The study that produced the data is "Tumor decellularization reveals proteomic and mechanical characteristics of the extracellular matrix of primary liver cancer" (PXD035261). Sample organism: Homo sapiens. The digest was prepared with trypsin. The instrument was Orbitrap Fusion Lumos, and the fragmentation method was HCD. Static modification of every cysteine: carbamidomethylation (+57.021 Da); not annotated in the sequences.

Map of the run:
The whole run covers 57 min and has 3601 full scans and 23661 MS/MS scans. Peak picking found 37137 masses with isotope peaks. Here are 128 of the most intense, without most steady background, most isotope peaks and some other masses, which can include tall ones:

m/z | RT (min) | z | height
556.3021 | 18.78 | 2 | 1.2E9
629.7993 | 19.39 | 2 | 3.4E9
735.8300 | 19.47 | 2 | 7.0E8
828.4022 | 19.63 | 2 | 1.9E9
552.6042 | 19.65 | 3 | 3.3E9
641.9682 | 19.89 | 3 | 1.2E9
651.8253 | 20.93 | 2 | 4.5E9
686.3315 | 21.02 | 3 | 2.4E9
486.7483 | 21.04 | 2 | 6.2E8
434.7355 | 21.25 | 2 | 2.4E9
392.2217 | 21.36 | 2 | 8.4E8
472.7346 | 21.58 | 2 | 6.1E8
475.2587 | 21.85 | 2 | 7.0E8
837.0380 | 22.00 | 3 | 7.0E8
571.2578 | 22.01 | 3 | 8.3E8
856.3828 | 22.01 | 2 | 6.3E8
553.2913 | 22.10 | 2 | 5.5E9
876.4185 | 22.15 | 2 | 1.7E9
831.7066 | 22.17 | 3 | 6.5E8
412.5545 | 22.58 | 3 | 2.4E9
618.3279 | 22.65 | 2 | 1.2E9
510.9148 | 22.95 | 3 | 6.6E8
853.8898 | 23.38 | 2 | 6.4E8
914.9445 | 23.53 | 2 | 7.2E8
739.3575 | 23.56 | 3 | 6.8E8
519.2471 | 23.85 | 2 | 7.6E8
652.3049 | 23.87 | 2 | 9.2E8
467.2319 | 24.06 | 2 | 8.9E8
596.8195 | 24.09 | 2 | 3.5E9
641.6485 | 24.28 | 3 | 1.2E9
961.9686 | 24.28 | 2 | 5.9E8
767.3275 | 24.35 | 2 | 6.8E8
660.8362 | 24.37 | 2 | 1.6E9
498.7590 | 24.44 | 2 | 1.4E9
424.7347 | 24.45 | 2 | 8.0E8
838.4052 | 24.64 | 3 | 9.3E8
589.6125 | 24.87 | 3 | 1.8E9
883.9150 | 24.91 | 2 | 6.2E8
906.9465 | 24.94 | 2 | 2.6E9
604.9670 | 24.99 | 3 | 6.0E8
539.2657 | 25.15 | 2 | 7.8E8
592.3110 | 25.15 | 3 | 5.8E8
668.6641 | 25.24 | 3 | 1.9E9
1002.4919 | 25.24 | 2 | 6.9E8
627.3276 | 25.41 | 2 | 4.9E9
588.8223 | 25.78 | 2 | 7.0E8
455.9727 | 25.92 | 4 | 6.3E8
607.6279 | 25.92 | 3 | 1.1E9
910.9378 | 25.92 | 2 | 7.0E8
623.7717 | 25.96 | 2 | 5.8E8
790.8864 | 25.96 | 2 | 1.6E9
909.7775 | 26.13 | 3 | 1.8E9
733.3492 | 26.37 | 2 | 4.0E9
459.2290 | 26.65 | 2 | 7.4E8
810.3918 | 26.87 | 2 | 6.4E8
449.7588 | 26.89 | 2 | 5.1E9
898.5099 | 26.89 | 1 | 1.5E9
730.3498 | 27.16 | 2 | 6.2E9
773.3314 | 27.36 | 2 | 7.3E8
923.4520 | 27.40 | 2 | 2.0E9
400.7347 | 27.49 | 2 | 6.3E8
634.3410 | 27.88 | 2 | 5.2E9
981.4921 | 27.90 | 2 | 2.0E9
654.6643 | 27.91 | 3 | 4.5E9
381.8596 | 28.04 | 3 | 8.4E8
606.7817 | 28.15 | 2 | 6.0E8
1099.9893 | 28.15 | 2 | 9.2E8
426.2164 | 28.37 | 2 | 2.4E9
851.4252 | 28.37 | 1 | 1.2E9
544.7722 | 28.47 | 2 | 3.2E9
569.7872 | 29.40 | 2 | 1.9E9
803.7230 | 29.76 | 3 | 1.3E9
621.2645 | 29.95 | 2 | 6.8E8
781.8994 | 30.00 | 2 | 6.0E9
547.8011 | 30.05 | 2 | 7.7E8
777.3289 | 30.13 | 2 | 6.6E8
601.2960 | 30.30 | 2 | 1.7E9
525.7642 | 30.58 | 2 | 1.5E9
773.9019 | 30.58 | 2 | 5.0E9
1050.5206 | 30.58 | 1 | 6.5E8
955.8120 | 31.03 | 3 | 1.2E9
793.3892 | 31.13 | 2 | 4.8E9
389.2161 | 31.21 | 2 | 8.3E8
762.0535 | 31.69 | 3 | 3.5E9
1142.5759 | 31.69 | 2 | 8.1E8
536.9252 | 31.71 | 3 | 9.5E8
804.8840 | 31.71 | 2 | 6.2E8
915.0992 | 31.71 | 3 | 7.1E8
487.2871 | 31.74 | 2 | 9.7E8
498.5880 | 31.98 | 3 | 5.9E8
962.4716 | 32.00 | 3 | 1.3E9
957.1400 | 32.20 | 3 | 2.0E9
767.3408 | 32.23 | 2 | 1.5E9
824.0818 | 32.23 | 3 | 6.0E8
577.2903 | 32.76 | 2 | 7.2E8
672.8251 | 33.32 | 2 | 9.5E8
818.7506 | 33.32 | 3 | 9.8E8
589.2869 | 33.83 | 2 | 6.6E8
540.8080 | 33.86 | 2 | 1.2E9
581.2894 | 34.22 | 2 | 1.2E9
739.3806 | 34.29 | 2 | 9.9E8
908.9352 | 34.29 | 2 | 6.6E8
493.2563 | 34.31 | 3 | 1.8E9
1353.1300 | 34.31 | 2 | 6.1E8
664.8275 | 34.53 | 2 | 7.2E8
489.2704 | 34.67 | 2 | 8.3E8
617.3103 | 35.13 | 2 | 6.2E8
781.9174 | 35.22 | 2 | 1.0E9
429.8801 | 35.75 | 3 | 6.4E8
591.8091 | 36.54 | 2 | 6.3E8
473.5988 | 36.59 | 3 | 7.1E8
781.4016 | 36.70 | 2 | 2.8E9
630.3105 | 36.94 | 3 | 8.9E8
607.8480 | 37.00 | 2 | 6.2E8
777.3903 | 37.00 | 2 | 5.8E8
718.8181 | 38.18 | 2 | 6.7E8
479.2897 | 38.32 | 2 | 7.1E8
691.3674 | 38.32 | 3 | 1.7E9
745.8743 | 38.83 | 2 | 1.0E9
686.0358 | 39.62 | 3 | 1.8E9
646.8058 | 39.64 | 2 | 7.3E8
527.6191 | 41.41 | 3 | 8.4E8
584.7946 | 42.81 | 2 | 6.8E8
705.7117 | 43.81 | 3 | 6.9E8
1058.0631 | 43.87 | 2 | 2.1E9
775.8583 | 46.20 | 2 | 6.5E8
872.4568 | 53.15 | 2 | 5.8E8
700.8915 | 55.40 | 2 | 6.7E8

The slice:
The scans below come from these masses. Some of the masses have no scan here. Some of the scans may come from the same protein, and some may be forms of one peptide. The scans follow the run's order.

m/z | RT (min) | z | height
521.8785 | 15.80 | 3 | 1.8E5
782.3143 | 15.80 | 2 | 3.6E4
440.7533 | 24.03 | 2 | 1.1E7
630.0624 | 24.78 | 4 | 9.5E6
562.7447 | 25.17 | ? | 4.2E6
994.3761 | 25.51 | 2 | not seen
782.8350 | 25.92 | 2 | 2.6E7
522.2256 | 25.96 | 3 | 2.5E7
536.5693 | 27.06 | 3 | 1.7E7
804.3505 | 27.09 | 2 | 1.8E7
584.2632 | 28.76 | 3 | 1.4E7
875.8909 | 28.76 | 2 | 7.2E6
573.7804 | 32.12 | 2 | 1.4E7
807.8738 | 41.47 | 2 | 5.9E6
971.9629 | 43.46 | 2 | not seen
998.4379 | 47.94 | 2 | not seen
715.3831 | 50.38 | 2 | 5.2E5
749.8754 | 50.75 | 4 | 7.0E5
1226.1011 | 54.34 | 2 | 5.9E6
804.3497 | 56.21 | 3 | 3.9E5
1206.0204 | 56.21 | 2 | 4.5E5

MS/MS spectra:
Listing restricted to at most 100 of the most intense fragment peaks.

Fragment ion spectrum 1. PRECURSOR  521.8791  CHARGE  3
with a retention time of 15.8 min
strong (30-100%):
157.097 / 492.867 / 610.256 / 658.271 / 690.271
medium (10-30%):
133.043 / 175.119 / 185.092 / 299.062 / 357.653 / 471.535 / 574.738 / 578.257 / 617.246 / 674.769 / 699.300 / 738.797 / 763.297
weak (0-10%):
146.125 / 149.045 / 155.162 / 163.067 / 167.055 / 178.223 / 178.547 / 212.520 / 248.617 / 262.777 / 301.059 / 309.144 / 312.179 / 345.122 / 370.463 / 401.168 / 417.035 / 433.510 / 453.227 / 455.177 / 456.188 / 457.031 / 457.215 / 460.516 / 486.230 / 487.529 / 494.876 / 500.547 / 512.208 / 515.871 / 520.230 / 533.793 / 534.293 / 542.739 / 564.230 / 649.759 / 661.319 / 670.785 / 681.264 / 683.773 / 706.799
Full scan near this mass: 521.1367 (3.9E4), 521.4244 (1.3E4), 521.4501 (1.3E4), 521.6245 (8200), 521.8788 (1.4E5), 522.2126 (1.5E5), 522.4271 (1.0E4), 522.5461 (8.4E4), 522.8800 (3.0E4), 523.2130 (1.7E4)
Fragment assignments: y(1) +R = 175.119, y(2) +H = 312.179, y(6) = 763.297, y(9)^2+ +NRN(+0.98) = 574.738, y(10)^2+ +A = 610.256, y(11)^2+ +C = 690.271, y(11)^3+ = 460.516, y(12)^2+ +P = 738.797, y(12)^3+ = 492.867, b(2) +SP = 185.092, b(3) +C = 345.122, b(7)^2+ = 401.168, y(6)-CH4SO = 699.300, y(9)-CH4SO^2+ = 542.739, y(10)-CH4SO^2+ = 578.257, y(11)-CH4SO^2+ = 658.271, y(11)-H2O^2+ = 681.264, y(12)-CH4SO^2+ = 706.799, a(2) = 157.097, precursor-CH4SO^3+ = 500.547, precursor-H2O^3+ = 515.871, ANRN(+0.98) internal = 457.215, imm C(cam) = 133.043
Best match: SPCANRN(+0.98)GSCM(+15.99)HR (95%)

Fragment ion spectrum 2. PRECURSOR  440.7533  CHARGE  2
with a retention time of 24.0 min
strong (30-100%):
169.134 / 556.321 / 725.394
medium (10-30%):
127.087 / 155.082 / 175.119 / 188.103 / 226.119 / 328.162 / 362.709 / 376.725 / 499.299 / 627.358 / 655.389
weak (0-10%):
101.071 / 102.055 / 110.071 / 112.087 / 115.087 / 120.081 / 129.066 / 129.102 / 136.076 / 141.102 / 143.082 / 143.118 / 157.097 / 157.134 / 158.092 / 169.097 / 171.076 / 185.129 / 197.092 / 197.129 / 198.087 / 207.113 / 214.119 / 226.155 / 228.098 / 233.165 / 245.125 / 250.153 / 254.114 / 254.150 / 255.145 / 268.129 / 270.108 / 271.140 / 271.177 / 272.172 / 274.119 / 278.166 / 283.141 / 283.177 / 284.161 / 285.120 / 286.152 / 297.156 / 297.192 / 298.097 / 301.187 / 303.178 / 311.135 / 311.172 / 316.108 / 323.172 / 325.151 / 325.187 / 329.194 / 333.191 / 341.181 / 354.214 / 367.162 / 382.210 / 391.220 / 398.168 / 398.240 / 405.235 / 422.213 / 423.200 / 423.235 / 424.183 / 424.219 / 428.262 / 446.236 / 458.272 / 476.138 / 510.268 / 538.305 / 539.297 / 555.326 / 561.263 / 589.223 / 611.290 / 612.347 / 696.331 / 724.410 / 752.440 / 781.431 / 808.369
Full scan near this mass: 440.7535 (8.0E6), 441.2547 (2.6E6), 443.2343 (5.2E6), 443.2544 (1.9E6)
Fragment assignments: y(1) +R = 175.119, y(2) +Q = 303.178, y(4) +PV = 499.299, y(4)^2+ = 250.153, y(7)^2+ +NPV = 405.235, b(3) +ANP = 283.141, b(4) +V = 382.210, y(2)-NH3 = 286.152, a(2) = 158.092, a(3) = 255.145, a(4) = 354.214, imm Q = 101.071, imm R-NH3 = 112.087
Best match: ANPVPVQR (45%)

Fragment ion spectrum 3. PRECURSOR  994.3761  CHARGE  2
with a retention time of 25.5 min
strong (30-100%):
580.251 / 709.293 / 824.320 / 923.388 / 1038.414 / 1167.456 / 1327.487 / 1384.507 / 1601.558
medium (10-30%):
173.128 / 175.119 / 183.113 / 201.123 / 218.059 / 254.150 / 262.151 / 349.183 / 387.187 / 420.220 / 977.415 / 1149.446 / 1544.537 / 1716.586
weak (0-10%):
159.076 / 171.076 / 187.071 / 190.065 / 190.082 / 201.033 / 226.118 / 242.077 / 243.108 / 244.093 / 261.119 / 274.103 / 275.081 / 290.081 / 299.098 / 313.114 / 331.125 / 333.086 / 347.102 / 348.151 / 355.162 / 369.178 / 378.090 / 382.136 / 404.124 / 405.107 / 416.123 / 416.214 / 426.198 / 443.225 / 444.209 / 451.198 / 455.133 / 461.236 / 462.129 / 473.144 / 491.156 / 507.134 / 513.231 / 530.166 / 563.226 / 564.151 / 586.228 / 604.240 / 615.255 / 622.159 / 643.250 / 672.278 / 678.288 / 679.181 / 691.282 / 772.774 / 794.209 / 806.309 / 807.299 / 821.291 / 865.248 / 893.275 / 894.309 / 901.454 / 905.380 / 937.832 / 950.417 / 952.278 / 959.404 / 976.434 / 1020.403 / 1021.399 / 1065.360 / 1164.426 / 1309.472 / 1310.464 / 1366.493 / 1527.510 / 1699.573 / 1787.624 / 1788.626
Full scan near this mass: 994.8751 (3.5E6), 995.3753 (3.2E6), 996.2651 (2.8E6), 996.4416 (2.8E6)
Fragment assignments: y(1) +R = 175.119, y(2) +S = 262.151, y(3) +S = 349.183, y(4) +A = 420.220, y(5) +C = 580.251, y(6) +E = 709.293, y(7) +D = 824.320, y(8) +V = 923.388, y(9) +D = 1038.414, y(10) +E = 1167.456, y(11) +C = 1327.487, y(12) +G = 1384.507, y(13) +C = 1544.537, y(13)^2+ = 772.774, y(14) +G = 1601.558, y(15) +D = 1716.586, y(16) +A = 1787.624, y(16)^2+ = 894.309, y(17)^2+ +S = 937.832, b(2) +LS = 201.123, b(4) +AD = 387.187, b(5) +G = 444.209, b(6) +C = 604.240, b(8) +GC = 821.291, b(10) +ED = 1065.360, b(11) +V = 1164.426, y(5)-NH3 = 563.226, y(6)-H2O = 691.282, y(7)-H2O = 806.309, y(7)-NH3 = 807.299, y(8)-H2O = 905.380, y(9)-H2O = 1020.403, y(10)-H2O = 1149.446, y(11)-H2O = 1309.472, y(11)-NH3 = 1310.464, y(12)-H2O = 1366.493, y(13)-NH3 = 1527.510, y(15)-NH3 = 1699.573, b(2)-H2O = 183.113, b(3)-H2O = 254.150, b(4)-H2O = 369.178, b(5)-H2O = 426.198, b(6)-H2O = 586.228, b(7)-H2O = 643.250, a(2) = 173.128, a(5) = 416.214, SA internal = 159.076, AD internal = 187.071, GC-CO internal = 190.065, GC internal = 218.059, ADG internal = 244.093, SAD internal = 274.103, GCG internal = 275.081, CE internal = 290.081, SADG internal = 331.125, DGC internal = 333.086, GCE internal = 347.102, CGC internal = 378.090, ADGC internal = 404.124, CED internal = 405.107, GCED internal = 462.129, CGCE internal = 507.134, y(9)-H2O M+1 = 1021.399, y(16) M+1 = 1788.626
Best match: LSADGCGCEDVDECASSR (99%)

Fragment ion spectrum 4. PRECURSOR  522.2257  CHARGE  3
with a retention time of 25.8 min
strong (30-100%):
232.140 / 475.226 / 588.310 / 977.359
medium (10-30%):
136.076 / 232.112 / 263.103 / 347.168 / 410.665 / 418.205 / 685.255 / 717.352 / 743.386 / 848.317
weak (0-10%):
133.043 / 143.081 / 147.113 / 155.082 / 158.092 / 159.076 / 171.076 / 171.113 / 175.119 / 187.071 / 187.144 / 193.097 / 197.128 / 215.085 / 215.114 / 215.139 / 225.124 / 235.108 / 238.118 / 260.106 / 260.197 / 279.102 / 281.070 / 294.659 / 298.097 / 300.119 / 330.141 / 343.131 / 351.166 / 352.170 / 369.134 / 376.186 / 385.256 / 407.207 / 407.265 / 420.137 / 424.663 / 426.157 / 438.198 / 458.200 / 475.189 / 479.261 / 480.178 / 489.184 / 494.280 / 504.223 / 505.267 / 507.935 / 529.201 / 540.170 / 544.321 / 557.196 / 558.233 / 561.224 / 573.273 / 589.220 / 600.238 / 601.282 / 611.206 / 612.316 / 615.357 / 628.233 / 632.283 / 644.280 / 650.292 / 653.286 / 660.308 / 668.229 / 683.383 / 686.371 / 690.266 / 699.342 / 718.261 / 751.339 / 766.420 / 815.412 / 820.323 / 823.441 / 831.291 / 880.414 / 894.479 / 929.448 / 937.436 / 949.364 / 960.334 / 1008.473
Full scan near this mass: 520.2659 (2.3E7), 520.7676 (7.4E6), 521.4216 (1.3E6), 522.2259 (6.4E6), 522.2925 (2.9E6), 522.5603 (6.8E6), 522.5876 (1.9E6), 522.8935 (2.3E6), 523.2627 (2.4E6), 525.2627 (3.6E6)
Fragment assignments: y(1) +R = 175.119, y(2) +G = 232.140, y(3) +D = 347.168, y(4) +A = 418.205, y(5) +G = 475.226, y(5)^2+ = 238.118, y(6) +L = 588.310, y(6)^2+ = 294.659, y(7) +E = 717.352, y(8) +Y = 880.414, y(9) +G = 937.436, y(10) +A = 1008.473, y(11)^2+ +H = 573.273, y(12)^2+ +C = 653.286, b(2) +CV = 260.106, b(3) +C = 420.137, b(4) +H = 557.196, b(4)^2+ = 279.102, b(5) +A = 628.233, b(6) +G = 685.255, b(6)^2+ = 343.131, b(7) +Y = 848.317, b(7)^2+ = 424.663, b(8) +E = 977.359, b(8)^2+ = 489.184, y(1)-NH3 = 158.092, y(2)-NH3 = 215.114, y(3)-NH3 = 330.141, y(5)-NH3 = 458.200, y(7)-H2O = 699.342, y(12)-H2O^2+ = 644.280, b(8)-H2O^2+ = 480.178, a(1) = 133.043, a(2) = 232.112, a(4) = 529.201, a(5) = 600.238, a(7) = 820.323, a(8) = 949.364, AD-CO internal = 159.076, LG internal = 171.113, AD internal = 187.071, CH internal = 298.097, CHA internal = 369.134, CHAG internal = 426.157, imm Y = 136.076
Best match: CVCHAGYELGADGR (99%)

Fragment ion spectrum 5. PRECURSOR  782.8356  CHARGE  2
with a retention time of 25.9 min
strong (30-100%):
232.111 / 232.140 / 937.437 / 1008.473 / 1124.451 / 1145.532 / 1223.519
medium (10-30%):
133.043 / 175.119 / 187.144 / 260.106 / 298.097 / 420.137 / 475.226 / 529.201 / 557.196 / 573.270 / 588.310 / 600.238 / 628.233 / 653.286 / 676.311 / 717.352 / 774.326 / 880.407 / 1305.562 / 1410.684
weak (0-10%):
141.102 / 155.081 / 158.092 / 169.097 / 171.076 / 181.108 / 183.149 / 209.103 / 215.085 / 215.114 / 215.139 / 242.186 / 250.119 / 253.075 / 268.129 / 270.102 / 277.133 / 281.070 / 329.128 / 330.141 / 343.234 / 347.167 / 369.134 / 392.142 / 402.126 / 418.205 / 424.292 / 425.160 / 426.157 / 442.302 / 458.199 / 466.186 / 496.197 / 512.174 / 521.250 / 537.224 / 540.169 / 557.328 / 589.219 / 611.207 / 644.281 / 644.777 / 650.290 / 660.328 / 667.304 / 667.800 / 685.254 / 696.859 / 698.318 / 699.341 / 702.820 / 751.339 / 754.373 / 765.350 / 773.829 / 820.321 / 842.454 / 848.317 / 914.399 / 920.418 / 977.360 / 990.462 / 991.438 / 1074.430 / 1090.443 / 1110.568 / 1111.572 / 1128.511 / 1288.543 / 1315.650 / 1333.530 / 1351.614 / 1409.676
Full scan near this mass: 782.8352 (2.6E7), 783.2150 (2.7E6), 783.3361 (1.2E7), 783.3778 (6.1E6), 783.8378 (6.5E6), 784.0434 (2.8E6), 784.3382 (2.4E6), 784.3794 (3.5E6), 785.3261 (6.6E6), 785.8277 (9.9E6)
The same neutral mass as scan 4, in a different charge state and at about the same time. Shared peaks include that scan's y(5), y(6), y(7), y(8), y(9), y(10), y(11)^2+ and y(12)^2+.
Fragment assignments: y(1) +R = 175.119, y(2) +G = 232.140, y(3) +D = 347.167, y(4) +A = 418.205, y(5) +G = 475.226, y(6) +L = 588.310, y(7) +E = 717.352, y(8) +Y = 880.407, y(9) +G = 937.437, y(10) +A = 1008.473, y(11) +H = 1145.532, y(11)^2+ = 573.270, y(12) +C = 1305.562, y(12)^2+ = 653.286, y(13)^2+ +V = 702.820, b(2) +CV = 260.106, b(3) +C = 420.137, b(4) +H = 557.196, b(5) +A = 628.233, b(6) +G = 685.254, b(7) +Y = 848.317, b(8) +E = 977.360, b(9) +L = 1090.443, b(12) +GAD = 1333.530, y(1)-NH3 = 158.092, y(2)-NH3 = 215.114, y(3)-NH3 = 330.141, y(5)-NH3 = 458.199, y(7)-H2O = 699.341, y(9)-NH3 = 920.418, y(10)-H2O = 990.462, y(11)-NH3 = 1128.511, y(12)-NH3 = 1288.543, y(12)-H2O^2+ = 644.281, y(12)-NH3^2+ = 644.777, b(3)-H2O = 402.126, a(1) = 133.043, a(2) = 232.111, a(3) = 392.142, a(4) = 529.201, a(5) = 600.238, a(7) = 820.321, precursor-H2O^2+ = 773.829, precursor-NH3^2+ = 774.326, HA-CO internal = 181.108, HA internal = 209.103, CH-CO internal = 270.102, CH internal = 298.097, CHA internal = 369.134, CHAG internal = 426.157
Best match: CVCHAGYELGADGR (99%)

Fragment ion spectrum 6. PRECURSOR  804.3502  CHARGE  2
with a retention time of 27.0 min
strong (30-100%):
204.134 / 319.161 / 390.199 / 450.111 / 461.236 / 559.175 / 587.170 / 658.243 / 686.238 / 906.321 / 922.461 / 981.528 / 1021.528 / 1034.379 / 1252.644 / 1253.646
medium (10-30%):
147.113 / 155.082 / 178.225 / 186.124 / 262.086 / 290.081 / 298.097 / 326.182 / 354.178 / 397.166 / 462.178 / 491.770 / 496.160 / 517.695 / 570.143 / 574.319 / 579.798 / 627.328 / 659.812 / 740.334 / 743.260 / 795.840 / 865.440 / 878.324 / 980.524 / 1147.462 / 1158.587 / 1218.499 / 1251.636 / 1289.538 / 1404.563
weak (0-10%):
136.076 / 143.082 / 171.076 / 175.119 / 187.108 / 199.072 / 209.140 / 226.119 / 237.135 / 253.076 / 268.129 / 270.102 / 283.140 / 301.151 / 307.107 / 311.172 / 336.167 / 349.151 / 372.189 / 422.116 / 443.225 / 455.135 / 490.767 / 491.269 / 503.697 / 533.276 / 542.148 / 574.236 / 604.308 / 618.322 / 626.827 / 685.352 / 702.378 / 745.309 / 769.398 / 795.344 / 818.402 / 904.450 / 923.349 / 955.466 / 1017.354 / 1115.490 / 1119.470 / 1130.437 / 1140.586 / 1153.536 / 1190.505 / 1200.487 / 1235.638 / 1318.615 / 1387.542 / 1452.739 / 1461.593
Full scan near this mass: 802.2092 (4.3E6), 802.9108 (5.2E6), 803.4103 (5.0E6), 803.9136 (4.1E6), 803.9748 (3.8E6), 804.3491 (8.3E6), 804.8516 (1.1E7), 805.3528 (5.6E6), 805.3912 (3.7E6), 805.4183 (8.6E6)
Fragment assignments: y(1) +K = 147.113, y(2) +G = 204.134, y(3) +D = 319.161, y(4) +A = 390.199, y(5) +A = 461.236, y(6) +L = 574.319, y(7) +Q = 702.378, y(8) +Y = 865.440, y(9) +G = 922.461, y(10) +V = 1021.528, y(11) +H = 1158.587, y(11)^2+ = 579.798, y(12) +C = 1318.615, y(12)^2+ = 659.812, b(2) +CE = 290.081, b(3) +C = 450.111, b(4) +H = 587.170, b(5) +V = 686.238, b(6) +G = 743.260, b(7) +Y = 906.321, b(8) +Q = 1034.379, b(8)^2+ = 517.695, b(9) +L = 1147.462, b(9)^2+ = 574.236, b(10) +A = 1218.499, b(11) +A = 1289.538, b(12) +D = 1404.563, b(13) +G = 1461.593, y(2)-H2O = 186.124, y(2)-NH3 = 187.108, y(3)-H2O = 301.151, y(4)-H2O = 372.189, y(5)-H2O = 443.225, y(7)-NH3 = 685.352, y(9)-H2O = 904.450, y(11)-H2O = 1140.586, b(8)-NH3 = 1017.354, b(9)-NH3 = 1130.437, b(10)-H2O = 1200.487, b(12)-NH3 = 1387.542, a(2) = 262.086, a(3) = 422.116, a(4) = 559.175, a(5) = 658.243, a(7) = 878.324, a(9) = 1119.470, a(10) = 1190.505, precursor-H2O^2+ = 795.344, precursor-NH3^2+ = 795.840, AA internal = 143.082, HV-CO internal = 209.140, HV internal = 237.135, CH-CO internal = 270.102, CH internal = 298.097, GYQ internal = 349.151, CHV internal = 397.166, imm Y = 136.076
Best match: CECHVGYQLAADGK (99%)

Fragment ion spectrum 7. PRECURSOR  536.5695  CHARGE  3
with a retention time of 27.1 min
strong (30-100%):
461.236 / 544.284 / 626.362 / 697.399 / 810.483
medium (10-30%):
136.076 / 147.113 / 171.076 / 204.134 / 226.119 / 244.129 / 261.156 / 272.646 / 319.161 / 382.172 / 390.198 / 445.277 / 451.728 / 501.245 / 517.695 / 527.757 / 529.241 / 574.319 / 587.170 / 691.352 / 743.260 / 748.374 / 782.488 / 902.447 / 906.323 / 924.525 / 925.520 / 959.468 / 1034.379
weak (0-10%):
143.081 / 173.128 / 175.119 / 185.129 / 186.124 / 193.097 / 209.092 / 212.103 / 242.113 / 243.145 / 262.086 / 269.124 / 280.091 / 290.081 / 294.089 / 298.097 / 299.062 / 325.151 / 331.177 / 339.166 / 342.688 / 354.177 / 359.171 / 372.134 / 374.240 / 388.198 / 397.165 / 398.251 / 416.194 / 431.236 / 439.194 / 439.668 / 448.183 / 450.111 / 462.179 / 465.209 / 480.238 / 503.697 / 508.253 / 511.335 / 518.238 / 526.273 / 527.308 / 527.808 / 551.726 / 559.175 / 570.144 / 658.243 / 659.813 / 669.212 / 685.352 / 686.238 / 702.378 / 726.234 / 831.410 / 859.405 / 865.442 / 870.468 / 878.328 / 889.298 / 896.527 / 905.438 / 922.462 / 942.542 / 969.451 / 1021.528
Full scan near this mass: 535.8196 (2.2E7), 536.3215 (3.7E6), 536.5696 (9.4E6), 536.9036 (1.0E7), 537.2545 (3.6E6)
Same neutral mass as scan 6, in a different charge state and at about the same time. Recurring here: scan 6's y(4), y(5), y(6), y(7), y(8), y(9), y(10) and y(12)^2+.
Fragment assignments: y(1) +K = 147.113, y(2) +G = 204.134, y(3) +D = 319.161, y(4) +A = 390.198, y(5) +A = 461.236, y(6) +L = 574.319, y(7) +Q = 702.378, y(8) +Y = 865.442, y(9) +G = 922.462, y(10) +V = 1021.528, y(12)^2+ +CH = 659.813, b(2) +CE = 290.081, b(3) +C = 450.111, b(4) +H = 587.170, b(4)^2+ = 294.089, b(5) +V = 686.238, b(6) +G = 743.260, b(6)^2+ = 372.134, b(7) +Y = 906.323, b(8) +Q = 1034.379, b(8)^2+ = 517.695, y(2)-H2O = 186.124, y(7)-NH3 = 685.352, y(7)-H2O^2+ = 342.688, y(9)-NH3 = 905.438, a(2) = 262.086, a(4) = 559.175, a(5) = 658.243, a(7) = 878.328, CHV internal = 397.165, imm Y = 136.076
Best match: CECHVGYQLAADGK (99%)
Likely also present: RQIIDAINK (2+, m/z 535.82): y(2) = 261.156, y(3) = 374.240, b(3) = 398.251, y(4) = 445.277, b(4) = 511.335, b(5) = 626.362, b(6) = 697.399, b(7) = 810.483, b(8) = 924.525

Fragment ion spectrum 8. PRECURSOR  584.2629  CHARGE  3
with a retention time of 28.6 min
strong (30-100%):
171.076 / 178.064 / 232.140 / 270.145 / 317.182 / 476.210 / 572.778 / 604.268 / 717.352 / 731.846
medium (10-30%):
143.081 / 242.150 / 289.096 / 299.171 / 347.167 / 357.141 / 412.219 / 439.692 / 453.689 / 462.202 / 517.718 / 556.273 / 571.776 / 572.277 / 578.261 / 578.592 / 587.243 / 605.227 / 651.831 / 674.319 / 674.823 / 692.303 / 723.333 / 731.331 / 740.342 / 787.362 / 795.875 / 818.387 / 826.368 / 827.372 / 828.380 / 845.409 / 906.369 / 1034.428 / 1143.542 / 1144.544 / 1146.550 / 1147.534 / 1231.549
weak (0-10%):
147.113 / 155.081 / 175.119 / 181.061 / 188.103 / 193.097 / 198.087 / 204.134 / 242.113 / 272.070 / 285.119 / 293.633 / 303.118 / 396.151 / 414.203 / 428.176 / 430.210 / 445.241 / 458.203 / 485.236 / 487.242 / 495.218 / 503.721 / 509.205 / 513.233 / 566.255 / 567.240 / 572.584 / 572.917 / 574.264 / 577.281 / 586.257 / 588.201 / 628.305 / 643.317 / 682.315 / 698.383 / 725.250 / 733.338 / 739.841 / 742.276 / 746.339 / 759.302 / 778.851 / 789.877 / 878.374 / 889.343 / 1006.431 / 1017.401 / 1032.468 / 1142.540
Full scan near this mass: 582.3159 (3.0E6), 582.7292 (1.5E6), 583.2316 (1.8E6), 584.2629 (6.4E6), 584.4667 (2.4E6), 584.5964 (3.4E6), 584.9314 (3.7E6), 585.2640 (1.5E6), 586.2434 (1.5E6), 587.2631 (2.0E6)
Fragment assignments: y(1) +R = 175.119, y(2) +G = 232.140, y(3) +D = 347.167, y(4) +E = 476.210, y(5) +Q = 604.268, y(6) +L = 717.352, y(7) +Q = 845.409, y(10) +PGF = 1146.550, y(11)^2+ +R = 651.831, y(12)^2+ +C = 731.846, y(13)^2+ +Q = 795.875, b(2) +CQ = 289.096, b(4) +CR = 605.227, b(4)^2+ = 303.118, b(6) +PG = 759.302, b(7) +F = 906.369, b(7)^2+ = 453.689, b(8) +Q = 1034.428, b(8)^2+ = 517.718, b(9)^2+ +L = 574.264, y(4)-H2O = 458.203, y(5)-H2O = 586.257, y(5)-NH3 = 587.243, y(5)-H2O^2+ = 293.633, y(7)-NH3 = 828.380, y(7)-H2O^2+ = 414.203, y(9)-NH3 = 1032.468, y(11)-NH3^2+ = 643.317, y(12)-NH3^2+ = 723.333, y(13)-NH3^2+ = 787.362, b(2)-NH3 = 272.070, b(4)-NH3 = 588.201, b(6)-NH3 = 742.276, b(7)-NH3 = 889.343, b(8)-NH3 = 1017.401, b(8)-NH3^2+ = 509.205, a(7) = 878.374, a(8) = 1006.431, precursor-H2O^3+ = 578.261, precursor-NH3^3+ = 578.592, PG internal = 155.081, QL internal = 242.150, PGFQ internal = 430.210
Best match: CQCRPGFQLQEDGR (99%)

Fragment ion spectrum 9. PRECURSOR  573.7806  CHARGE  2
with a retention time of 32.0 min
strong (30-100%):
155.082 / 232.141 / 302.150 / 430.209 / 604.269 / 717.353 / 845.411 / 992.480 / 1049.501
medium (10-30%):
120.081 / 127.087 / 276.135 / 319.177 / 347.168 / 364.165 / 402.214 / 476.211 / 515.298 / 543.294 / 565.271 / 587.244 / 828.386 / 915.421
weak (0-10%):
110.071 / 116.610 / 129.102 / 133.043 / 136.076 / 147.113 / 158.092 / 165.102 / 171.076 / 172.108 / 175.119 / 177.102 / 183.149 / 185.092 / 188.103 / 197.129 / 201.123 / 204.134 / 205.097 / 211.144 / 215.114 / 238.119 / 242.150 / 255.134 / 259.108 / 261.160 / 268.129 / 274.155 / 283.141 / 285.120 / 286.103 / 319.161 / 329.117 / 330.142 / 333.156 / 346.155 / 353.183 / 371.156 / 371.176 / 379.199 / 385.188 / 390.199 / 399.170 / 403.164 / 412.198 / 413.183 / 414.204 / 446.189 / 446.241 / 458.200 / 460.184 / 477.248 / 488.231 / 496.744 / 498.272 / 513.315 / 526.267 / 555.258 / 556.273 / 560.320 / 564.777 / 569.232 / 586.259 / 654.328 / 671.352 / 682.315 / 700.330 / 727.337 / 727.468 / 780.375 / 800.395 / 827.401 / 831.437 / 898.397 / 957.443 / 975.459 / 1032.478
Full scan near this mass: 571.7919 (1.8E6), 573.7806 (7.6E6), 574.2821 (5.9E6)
Compared with scan 8, this peptide measures about 604.22 Da lighter. Recurring here: that scan's y(1), y(2), y(3), y(4), y(5), y(6) and y(7). Moved by the same mass: scan 8's b(6) to 155.082 (b(2) here), b(7) to 302.150 (b(3) here), b(8) to 430.209 (b(4) here).
Fragment assignments: y(1) +R = 175.119, y(2) +G = 232.141, y(3) +D = 347.168, y(4) +E = 476.211, y(5) +Q = 604.269, y(6) +L = 717.353, y(7) +Q = 845.411, y(8) +F = 992.480, y(8)^2+ = 496.744, y(9) +G = 1049.501, b(2) +PG = 155.082, b(3) +F = 302.150, b(4) +Q = 430.209, b(5) +L = 543.294, b(6) +Q = 671.352, b(7) +E = 800.395, b(8) +D = 915.421, y(1)-NH3 = 158.092, y(2)-NH3 = 215.114, y(3)-NH3 = 330.142, y(4)-H2O = 458.200, y(5)-H2O = 586.259, y(5)-NH3 = 587.244, y(6)-NH3 = 700.330, y(7)-H2O = 827.401, y(7)-NH3 = 828.386, y(7)-H2O^2+ = 414.204, y(8)-NH3 = 975.459, y(8)-NH3^2+ = 488.231, y(9)-NH3 = 1032.478, b(4)-H2O = 412.198, b(4)-NH3 = 413.183, b(5)-NH3 = 526.267, b(6)-NH3 = 654.328, b(8)-NH3 = 898.397, a(2) = 127.087, a(3) = 274.155, a(4) = 402.214, a(5) = 515.298, precursor-H2O^2+ = 564.777, precursor-NH3^2+ = 565.271, GF-CO internal = 177.102, GF internal = 205.097, QL internal = 242.150, FQ internal = 276.135, GFQ internal = 333.156, GFQL internal = 446.241, imm F = 120.081
Best match: PGFQLQEDGR (99%)

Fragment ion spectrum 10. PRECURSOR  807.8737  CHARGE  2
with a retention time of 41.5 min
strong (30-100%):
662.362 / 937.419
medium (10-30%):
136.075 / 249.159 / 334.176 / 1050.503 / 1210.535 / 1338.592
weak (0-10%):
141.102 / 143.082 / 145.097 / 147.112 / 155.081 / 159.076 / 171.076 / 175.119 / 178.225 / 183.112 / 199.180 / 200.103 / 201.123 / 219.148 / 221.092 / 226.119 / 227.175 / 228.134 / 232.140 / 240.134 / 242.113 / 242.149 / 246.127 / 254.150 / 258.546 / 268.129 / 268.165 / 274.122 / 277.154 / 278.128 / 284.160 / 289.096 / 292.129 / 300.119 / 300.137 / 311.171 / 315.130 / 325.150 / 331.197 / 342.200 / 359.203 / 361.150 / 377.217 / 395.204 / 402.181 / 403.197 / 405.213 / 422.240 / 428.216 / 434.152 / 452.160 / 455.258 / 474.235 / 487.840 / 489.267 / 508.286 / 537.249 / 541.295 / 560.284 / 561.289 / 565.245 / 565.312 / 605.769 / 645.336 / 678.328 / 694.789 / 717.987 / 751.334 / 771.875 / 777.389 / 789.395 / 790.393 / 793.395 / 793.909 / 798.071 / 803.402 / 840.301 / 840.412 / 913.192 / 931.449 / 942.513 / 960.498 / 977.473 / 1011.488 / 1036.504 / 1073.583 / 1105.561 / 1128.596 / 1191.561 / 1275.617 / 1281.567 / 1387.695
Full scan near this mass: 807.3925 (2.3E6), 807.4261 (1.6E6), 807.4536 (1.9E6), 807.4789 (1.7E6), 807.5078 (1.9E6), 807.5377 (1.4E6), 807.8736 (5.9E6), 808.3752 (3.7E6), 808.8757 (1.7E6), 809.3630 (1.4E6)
Fragment assignments: y(1) +R = 175.119, y(2) +G = 232.140, y(3) +Y = 395.204, y(4) +L = 508.286, y(5) +G = 565.312, y(6) +P = 662.362, y(7) +D = 777.389, y(8) +C = 937.419, y(9) +L = 1050.503, y(10) +C = 1210.535, y(10)^2+ = 605.769, y(11) +A = 1281.567, y(12) +G = 1338.592, y(13)^2+ +Y = 751.334, b(2) +LY = 277.154, b(3) +G = 334.176, b(4) +A = 405.213, b(5) +C = 565.245, b(6) +L = 678.328, y(6)-NH3 = 645.336, a(2) = 249.159, a(4) = 377.217, a(5) = 537.249, PG internal = 155.081, YG internal = 221.092, CL-CO internal = 246.127, PGL internal = 268.165, CL internal = 274.122, GAC internal = 289.096, YGA internal = 292.129, GACL internal = 402.181, CLC internal = 434.152, YGAC internal = 452.160, imm Y = 136.075
Best match: LYGACLCDPGLYGR (99%)

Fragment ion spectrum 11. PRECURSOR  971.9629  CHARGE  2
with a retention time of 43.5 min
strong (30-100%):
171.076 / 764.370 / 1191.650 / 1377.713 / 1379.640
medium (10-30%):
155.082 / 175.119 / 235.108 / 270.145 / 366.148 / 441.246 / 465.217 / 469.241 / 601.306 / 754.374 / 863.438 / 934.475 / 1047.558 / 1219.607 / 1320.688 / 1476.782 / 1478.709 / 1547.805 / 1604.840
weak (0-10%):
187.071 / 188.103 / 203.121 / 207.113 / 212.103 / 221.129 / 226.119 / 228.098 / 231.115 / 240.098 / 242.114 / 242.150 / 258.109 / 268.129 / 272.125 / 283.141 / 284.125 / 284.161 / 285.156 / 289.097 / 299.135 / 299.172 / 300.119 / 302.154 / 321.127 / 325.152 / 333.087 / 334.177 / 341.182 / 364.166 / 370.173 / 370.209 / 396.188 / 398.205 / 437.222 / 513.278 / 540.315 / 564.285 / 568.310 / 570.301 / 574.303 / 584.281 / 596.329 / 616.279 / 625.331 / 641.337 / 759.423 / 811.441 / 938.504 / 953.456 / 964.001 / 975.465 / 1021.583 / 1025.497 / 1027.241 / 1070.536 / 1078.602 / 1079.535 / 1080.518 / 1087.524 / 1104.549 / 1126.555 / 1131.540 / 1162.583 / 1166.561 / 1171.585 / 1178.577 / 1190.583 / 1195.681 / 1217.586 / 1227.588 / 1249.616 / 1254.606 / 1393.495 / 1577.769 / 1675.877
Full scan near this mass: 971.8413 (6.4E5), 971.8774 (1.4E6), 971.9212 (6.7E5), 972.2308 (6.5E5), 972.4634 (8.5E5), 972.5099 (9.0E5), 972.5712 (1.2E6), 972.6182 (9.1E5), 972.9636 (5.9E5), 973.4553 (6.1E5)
Fragment assignments: y(1) +R = 175.119, y(6) = 601.306, y(7) +Y = 764.370, y(8) +V = 863.438, y(9) +A = 934.475, y(10) +I = 1047.558, y(11) +D = 1162.583, y(12) +G = 1219.607, y(13) +C = 1379.640, y(14) +V = 1478.709, y(15) +V = 1577.769, b(2) +YA = 235.108, b(3) +M = 366.148, b(4) +V = 465.217, b(5) +V = 564.285, y(6)-NH3 = 584.281, a(2) = 207.113, a(4) = 437.222, PSG internal = 242.114, AMV internal = 302.154, CGD internal = 333.087, AVY internal = 334.177
Best match: YAMVVCGDIAVYPSGNAR (99%)

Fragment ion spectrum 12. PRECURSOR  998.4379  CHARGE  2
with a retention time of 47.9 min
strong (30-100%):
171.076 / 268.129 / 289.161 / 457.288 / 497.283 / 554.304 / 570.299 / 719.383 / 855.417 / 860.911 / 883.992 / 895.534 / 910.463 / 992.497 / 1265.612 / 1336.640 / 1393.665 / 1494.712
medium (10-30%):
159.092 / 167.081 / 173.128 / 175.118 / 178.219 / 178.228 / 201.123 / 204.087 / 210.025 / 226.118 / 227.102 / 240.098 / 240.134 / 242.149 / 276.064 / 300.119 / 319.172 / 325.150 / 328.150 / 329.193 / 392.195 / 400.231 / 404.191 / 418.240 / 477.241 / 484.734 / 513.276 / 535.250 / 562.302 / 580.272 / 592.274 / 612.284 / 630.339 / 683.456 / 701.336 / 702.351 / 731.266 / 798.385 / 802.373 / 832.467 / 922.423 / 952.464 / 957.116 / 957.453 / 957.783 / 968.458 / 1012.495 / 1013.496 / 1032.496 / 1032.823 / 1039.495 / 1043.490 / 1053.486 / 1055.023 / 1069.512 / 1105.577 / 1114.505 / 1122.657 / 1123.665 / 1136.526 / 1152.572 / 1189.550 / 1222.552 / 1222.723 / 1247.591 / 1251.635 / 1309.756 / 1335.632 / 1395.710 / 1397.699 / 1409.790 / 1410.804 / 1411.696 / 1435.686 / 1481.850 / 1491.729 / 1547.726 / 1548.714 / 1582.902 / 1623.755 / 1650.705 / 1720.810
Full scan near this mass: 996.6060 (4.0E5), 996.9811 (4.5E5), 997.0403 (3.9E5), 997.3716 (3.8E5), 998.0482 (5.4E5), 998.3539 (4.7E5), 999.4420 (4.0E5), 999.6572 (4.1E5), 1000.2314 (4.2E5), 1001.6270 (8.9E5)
Fragment assignments: y(1) +R = 175.118, y(3) +GS = 319.172, y(4) +V = 418.240, y(7) +PGF = 719.383, y(8) +L = 832.467, y(9) +C = 992.497, y(10) +L = 1105.577, y(11) +C = 1265.612, y(12) +A = 1336.640, y(13) +G = 1393.665, y(14) +T = 1494.712, y(15) +E = 1623.755, y(16) +P = 1720.810, y(16)^2+ = 860.911, b(2) +CD = 276.064, b(7) = 731.266, y(4)-H2O = 400.231, y(7)-NH3 = 702.351, y(11)-H2O = 1247.591, PET internal = 328.150
Best match: CDPETGACLCLPGFVGSR (99%)

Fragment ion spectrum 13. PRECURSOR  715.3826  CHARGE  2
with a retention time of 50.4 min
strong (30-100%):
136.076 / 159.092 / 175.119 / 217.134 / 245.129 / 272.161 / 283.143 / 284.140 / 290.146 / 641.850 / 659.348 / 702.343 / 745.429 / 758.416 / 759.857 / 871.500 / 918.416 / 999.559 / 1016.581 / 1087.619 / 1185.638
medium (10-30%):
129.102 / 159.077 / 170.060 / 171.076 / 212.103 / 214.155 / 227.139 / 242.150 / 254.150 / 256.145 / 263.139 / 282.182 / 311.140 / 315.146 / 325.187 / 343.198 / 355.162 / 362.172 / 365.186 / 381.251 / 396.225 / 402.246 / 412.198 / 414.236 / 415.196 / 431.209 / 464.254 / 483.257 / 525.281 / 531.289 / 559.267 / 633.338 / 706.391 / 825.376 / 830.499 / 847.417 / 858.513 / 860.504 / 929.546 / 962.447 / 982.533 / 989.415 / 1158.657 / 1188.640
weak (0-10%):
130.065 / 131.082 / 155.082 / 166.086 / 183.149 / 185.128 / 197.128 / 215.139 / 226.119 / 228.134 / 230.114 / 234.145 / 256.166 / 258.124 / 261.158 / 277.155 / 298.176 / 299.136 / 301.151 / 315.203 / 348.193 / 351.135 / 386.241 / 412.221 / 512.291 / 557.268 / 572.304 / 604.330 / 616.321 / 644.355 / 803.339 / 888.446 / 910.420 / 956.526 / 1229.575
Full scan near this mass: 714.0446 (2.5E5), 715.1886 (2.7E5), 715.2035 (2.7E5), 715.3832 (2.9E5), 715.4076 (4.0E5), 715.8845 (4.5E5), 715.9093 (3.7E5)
Fragment assignments: y(1) +R = 175.119, y(3) +QV = 402.246, y(4) +E = 531.289, y(5) +Q = 659.348, y(6) +V = 758.416, y(7) +L = 871.500, y(8) +Q = 999.559, y(9) +W = 1185.638, y(10)^2+ +P = 641.850, b(2) +FP = 245.129, b(3) +W = 431.209, b(4) +Q = 559.267, y(8)-NH3 = 982.533, y(10)-NH3^2+ = 633.338, a(2) = 217.134, PWQ internal = 412.198, PWQL internal = 525.281, imm W = 159.092
Best match: FPWQLVQEQVR (99%)

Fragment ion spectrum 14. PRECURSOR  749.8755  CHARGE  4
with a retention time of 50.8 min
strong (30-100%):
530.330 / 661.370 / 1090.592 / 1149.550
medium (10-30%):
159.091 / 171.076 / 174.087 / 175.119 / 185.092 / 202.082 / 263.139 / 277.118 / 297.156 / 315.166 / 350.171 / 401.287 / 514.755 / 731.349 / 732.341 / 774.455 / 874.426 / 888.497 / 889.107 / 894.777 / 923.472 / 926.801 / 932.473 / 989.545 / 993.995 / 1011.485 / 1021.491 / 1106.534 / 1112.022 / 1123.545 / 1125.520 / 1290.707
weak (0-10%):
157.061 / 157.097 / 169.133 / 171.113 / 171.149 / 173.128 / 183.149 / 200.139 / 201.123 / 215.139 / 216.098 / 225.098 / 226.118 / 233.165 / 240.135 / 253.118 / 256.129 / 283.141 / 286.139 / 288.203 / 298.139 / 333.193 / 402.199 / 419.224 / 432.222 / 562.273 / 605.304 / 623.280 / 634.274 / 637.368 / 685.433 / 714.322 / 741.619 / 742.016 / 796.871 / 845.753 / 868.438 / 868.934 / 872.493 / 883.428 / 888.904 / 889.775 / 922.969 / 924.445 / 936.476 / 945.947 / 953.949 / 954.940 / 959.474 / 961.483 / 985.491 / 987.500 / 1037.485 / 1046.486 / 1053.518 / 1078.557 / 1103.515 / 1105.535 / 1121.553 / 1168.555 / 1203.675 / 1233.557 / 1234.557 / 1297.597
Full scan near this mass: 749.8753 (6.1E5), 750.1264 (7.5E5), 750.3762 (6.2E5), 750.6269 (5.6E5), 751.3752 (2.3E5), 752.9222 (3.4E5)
Fragment assignments: y(1) +R = 175.119, y(2) +L = 288.203, y(3) +I = 401.287, y(4) +E = 530.330, y(5) +M = 661.370, y(6) +I = 774.455, y(7) +N = 888.497, y(8) +T = 989.545, y(9) +T = 1090.592, y(10) +L = 1203.675, y(11) +S = 1290.707, y(16)^2+ = 936.476, y(17)^2+ +N(+0.98) = 993.995, y(21)^3+ = 845.753, y(22)^3+ +F = 894.777, y(23)^3+ +L = 932.473, y(24)^3+ +S = 961.483, b(2) +NS = 202.082, b(3) +L = 315.166, b(9) = 1125.520, b(16)^2+ = 953.949, b(19)^2+ +TTN = 1112.022, b(20)^2+ +I = 1168.555, y(17)-NH3^2+ = 985.491, b(3)-H2O = 297.156, b(3)-NH3 = 298.139, b(18)-NH3^2+ = 1046.486, b(19)-NH3^2+ = 1103.515, a(2) = 174.087, SL-CO internal = 173.128, SL internal = 201.123, LT internal = 215.139, TN internal = 216.098, SH internal = 225.098, FE internal = 277.118
Best match: NSLFEYQKN(+0.98)NKDSHSLTTNIMEILR (80%); or NSLFEYQKNN(+0.98)KDSHSLTTNIMEILR (10%)

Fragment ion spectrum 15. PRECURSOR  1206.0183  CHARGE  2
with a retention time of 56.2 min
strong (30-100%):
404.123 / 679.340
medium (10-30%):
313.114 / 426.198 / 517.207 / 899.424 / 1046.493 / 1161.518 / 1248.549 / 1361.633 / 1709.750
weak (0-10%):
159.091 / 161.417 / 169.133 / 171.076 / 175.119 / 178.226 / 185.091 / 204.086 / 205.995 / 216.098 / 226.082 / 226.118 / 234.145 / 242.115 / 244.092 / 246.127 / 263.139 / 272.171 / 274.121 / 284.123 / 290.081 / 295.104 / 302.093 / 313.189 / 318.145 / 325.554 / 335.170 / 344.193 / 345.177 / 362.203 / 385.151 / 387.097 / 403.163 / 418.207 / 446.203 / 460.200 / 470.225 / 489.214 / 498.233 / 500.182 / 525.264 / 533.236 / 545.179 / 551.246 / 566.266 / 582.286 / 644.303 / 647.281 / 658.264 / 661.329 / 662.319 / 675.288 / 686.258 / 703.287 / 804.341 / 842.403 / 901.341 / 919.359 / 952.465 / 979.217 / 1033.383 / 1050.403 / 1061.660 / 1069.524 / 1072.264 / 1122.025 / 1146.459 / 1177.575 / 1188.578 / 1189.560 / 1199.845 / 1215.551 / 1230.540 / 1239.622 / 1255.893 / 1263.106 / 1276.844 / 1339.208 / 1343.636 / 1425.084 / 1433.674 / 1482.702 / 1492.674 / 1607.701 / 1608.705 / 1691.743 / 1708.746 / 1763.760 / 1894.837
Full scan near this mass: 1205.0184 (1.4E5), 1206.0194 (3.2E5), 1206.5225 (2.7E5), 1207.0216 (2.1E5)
Fragment assignments: y(2) +SK = 234.145, y(3) +Q = 362.203, y(4) +Y = 525.264, y(5) +G = 582.286, y(6) +P = 679.340, y(7) +Y = 842.403, y(8) +G = 899.424, y(9) +F = 1046.493, y(10) +N(+0.98) = 1161.518, y(11) +S = 1248.549, y(12) +L = 1361.633, y(13) +M = 1492.674, y(14) +D = 1607.701, y(15) +T = 1708.746, y(16) +W = 1894.837, b(2) +NE = 244.092, b(3) +C = 404.123, b(4) +L = 517.207, b(5) +W = 703.287, b(6) +T = 804.341, b(7) +D = 919.359, b(8) +M = 1050.403, y(3)-H2O = 344.193, y(3)-NH3 = 345.177, y(6)-H2O = 661.329, y(6)-NH3 = 662.319, y(11)-H2O = 1230.540, y(12)-H2O = 1343.636, b(2)-H2O = 226.082, b(3)-NH3 = 387.097, b(4)-NH3 = 500.182, b(5)-NH3 = 686.258, b(7)-H2O = 901.341, b(8)-NH3 = 1033.383, b(9)-NH3 = 1146.459, a(2) = 216.098, a(4) = 489.214, a(5) = 675.288, CL-CO internal = 246.127, CL internal = 274.121, EC internal = 290.081, GYP internal = 318.145, ECL-H2O internal = 385.151, ECL internal = 403.163, PGYQ internal = 446.203, CLW internal = 460.200, PGYQS internal = 533.236, imm W = 159.091, y(14) M+1 = 1608.705, y(15) M+1 = 1709.750
Best match: NECLWTDMLSN(+0.98)FGYPGYQSK (99%)

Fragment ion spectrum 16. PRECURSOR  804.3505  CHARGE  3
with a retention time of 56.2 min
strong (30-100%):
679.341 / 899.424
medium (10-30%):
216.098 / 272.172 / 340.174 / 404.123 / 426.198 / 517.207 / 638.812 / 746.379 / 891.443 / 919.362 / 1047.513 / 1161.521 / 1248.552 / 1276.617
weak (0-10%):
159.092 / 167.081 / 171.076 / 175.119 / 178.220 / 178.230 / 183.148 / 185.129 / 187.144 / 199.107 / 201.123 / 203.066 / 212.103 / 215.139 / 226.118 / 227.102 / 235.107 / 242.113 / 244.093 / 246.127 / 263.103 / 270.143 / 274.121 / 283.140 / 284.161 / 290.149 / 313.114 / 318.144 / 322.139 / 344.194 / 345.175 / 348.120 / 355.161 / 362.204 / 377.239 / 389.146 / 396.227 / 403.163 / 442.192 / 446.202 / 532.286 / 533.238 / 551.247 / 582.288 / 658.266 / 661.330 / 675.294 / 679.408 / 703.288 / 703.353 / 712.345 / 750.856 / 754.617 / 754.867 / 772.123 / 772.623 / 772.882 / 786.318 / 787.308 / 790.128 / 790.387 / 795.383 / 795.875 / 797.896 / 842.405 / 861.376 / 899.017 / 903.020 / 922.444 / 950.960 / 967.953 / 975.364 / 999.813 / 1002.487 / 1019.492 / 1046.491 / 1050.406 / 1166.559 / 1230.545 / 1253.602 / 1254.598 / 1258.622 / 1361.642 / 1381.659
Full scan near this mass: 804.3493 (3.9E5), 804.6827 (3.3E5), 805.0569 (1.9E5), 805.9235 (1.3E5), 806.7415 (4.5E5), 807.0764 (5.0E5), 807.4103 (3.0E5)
The same neutral mass as scan 15, in a different charge state and at about the same time. The peaks in common include scan 15's y(5), y(6), y(7), y(8), y(9), y(10), y(11) and y(12).
Fragment assignments: y(3) +QSK = 362.204, y(5) +GY = 582.288, y(6) +P = 679.341, y(6)^2+ = 340.174, y(7) +Y = 842.405, y(8) +G = 899.424, y(9) +F = 1046.491, y(10) +N(+0.98) = 1161.521, y(11) +S = 1248.552, y(12) +L = 1361.642, b(2) +NE = 244.093, b(3) +C = 404.123, b(4) +L = 517.207, b(5) +W = 703.288, b(7) +TD = 919.362, b(8) +M = 1050.406, y(3)-H2O = 344.194, y(3)-NH3 = 345.175, y(6)-H2O = 661.330, y(11)-H2O = 1230.545, b(6)-H2O = 786.318, b(6)-NH3 = 787.308, a(2) = 216.098, a(5) = 675.294, LS internal = 201.123, SN(+0.98) internal = 203.066, N(+0.98)F-CO internal = 235.107, CL-CO internal = 246.127, N(+0.98)F internal = 263.103, CL internal = 274.121, GYP internal = 318.144, TDM internal = 348.120, ECL internal = 403.163, PGYQ internal = 446.202, PGYQS internal = 533.238, imm W = 159.092
Best match: NECLWTDMLSN(+0.98)FGYPGYQSK (99%)

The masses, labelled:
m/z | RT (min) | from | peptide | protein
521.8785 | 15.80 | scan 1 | SPCANRN(+0.98)GSCM(+15.99)HR | MEGF6
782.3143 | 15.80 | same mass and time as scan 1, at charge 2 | SPCANRN(+0.98)GSCM(+15.99)HR | MEGF6
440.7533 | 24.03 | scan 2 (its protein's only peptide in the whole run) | ANPVPVQR (only a guess) | PDE1B, if the peptide is right (rests on one peptide)
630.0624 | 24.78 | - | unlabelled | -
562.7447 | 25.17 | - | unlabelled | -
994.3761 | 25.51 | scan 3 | LSADGCGCEDVDECASSR | MEGF6
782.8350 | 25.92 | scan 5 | CVCHAGYELGADGR | MEGF6
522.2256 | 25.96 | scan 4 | CVCHAGYELGADGR | MEGF6
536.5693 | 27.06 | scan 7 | CECHVGYQLAADGK | MEGF6
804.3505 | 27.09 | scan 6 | CECHVGYQLAADGK | MEGF6
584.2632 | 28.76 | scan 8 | CQCRPGFQLQEDGR | MEGF6
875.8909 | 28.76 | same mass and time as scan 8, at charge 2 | CQCRPGFQLQEDGR | MEGF6
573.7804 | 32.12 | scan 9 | PGFQLQEDGR | MEGF6
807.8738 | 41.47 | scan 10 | LYGACLCDPGLYGR | MEGF6
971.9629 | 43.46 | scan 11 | YAMVVCGDIAVYPSGNAR | HMGCS2
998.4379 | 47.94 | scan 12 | CDPETGACLCLPGFVGSR | MEGF6
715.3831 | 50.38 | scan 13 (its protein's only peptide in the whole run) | FPWQLVQEQVR | MMP11 (rests on one peptide)
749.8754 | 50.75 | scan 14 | NSLFEYQKN(+0.98)NKDSHSLTTNIMEILR (site uncertain) | FGA
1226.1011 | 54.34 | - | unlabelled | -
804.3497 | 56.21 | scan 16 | NECLWTDMLSN(+0.98)FGYPGYQSK | TIMP3
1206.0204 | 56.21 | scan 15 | NECLWTDMLSN(+0.98)FGYPGYQSK | TIMP3

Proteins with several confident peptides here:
- Scans 1, 3, 4, 5, 6, 7, 8, 9, 10 and 12: 8 peptides of Multiple epidermal growth factor-like domains protein 6 (MEGF6, O75095). These scans cover residues 227-240, 246-258, 268-281, 309-322, 403-420, 622-635 and 795-812 of its 1541 residues.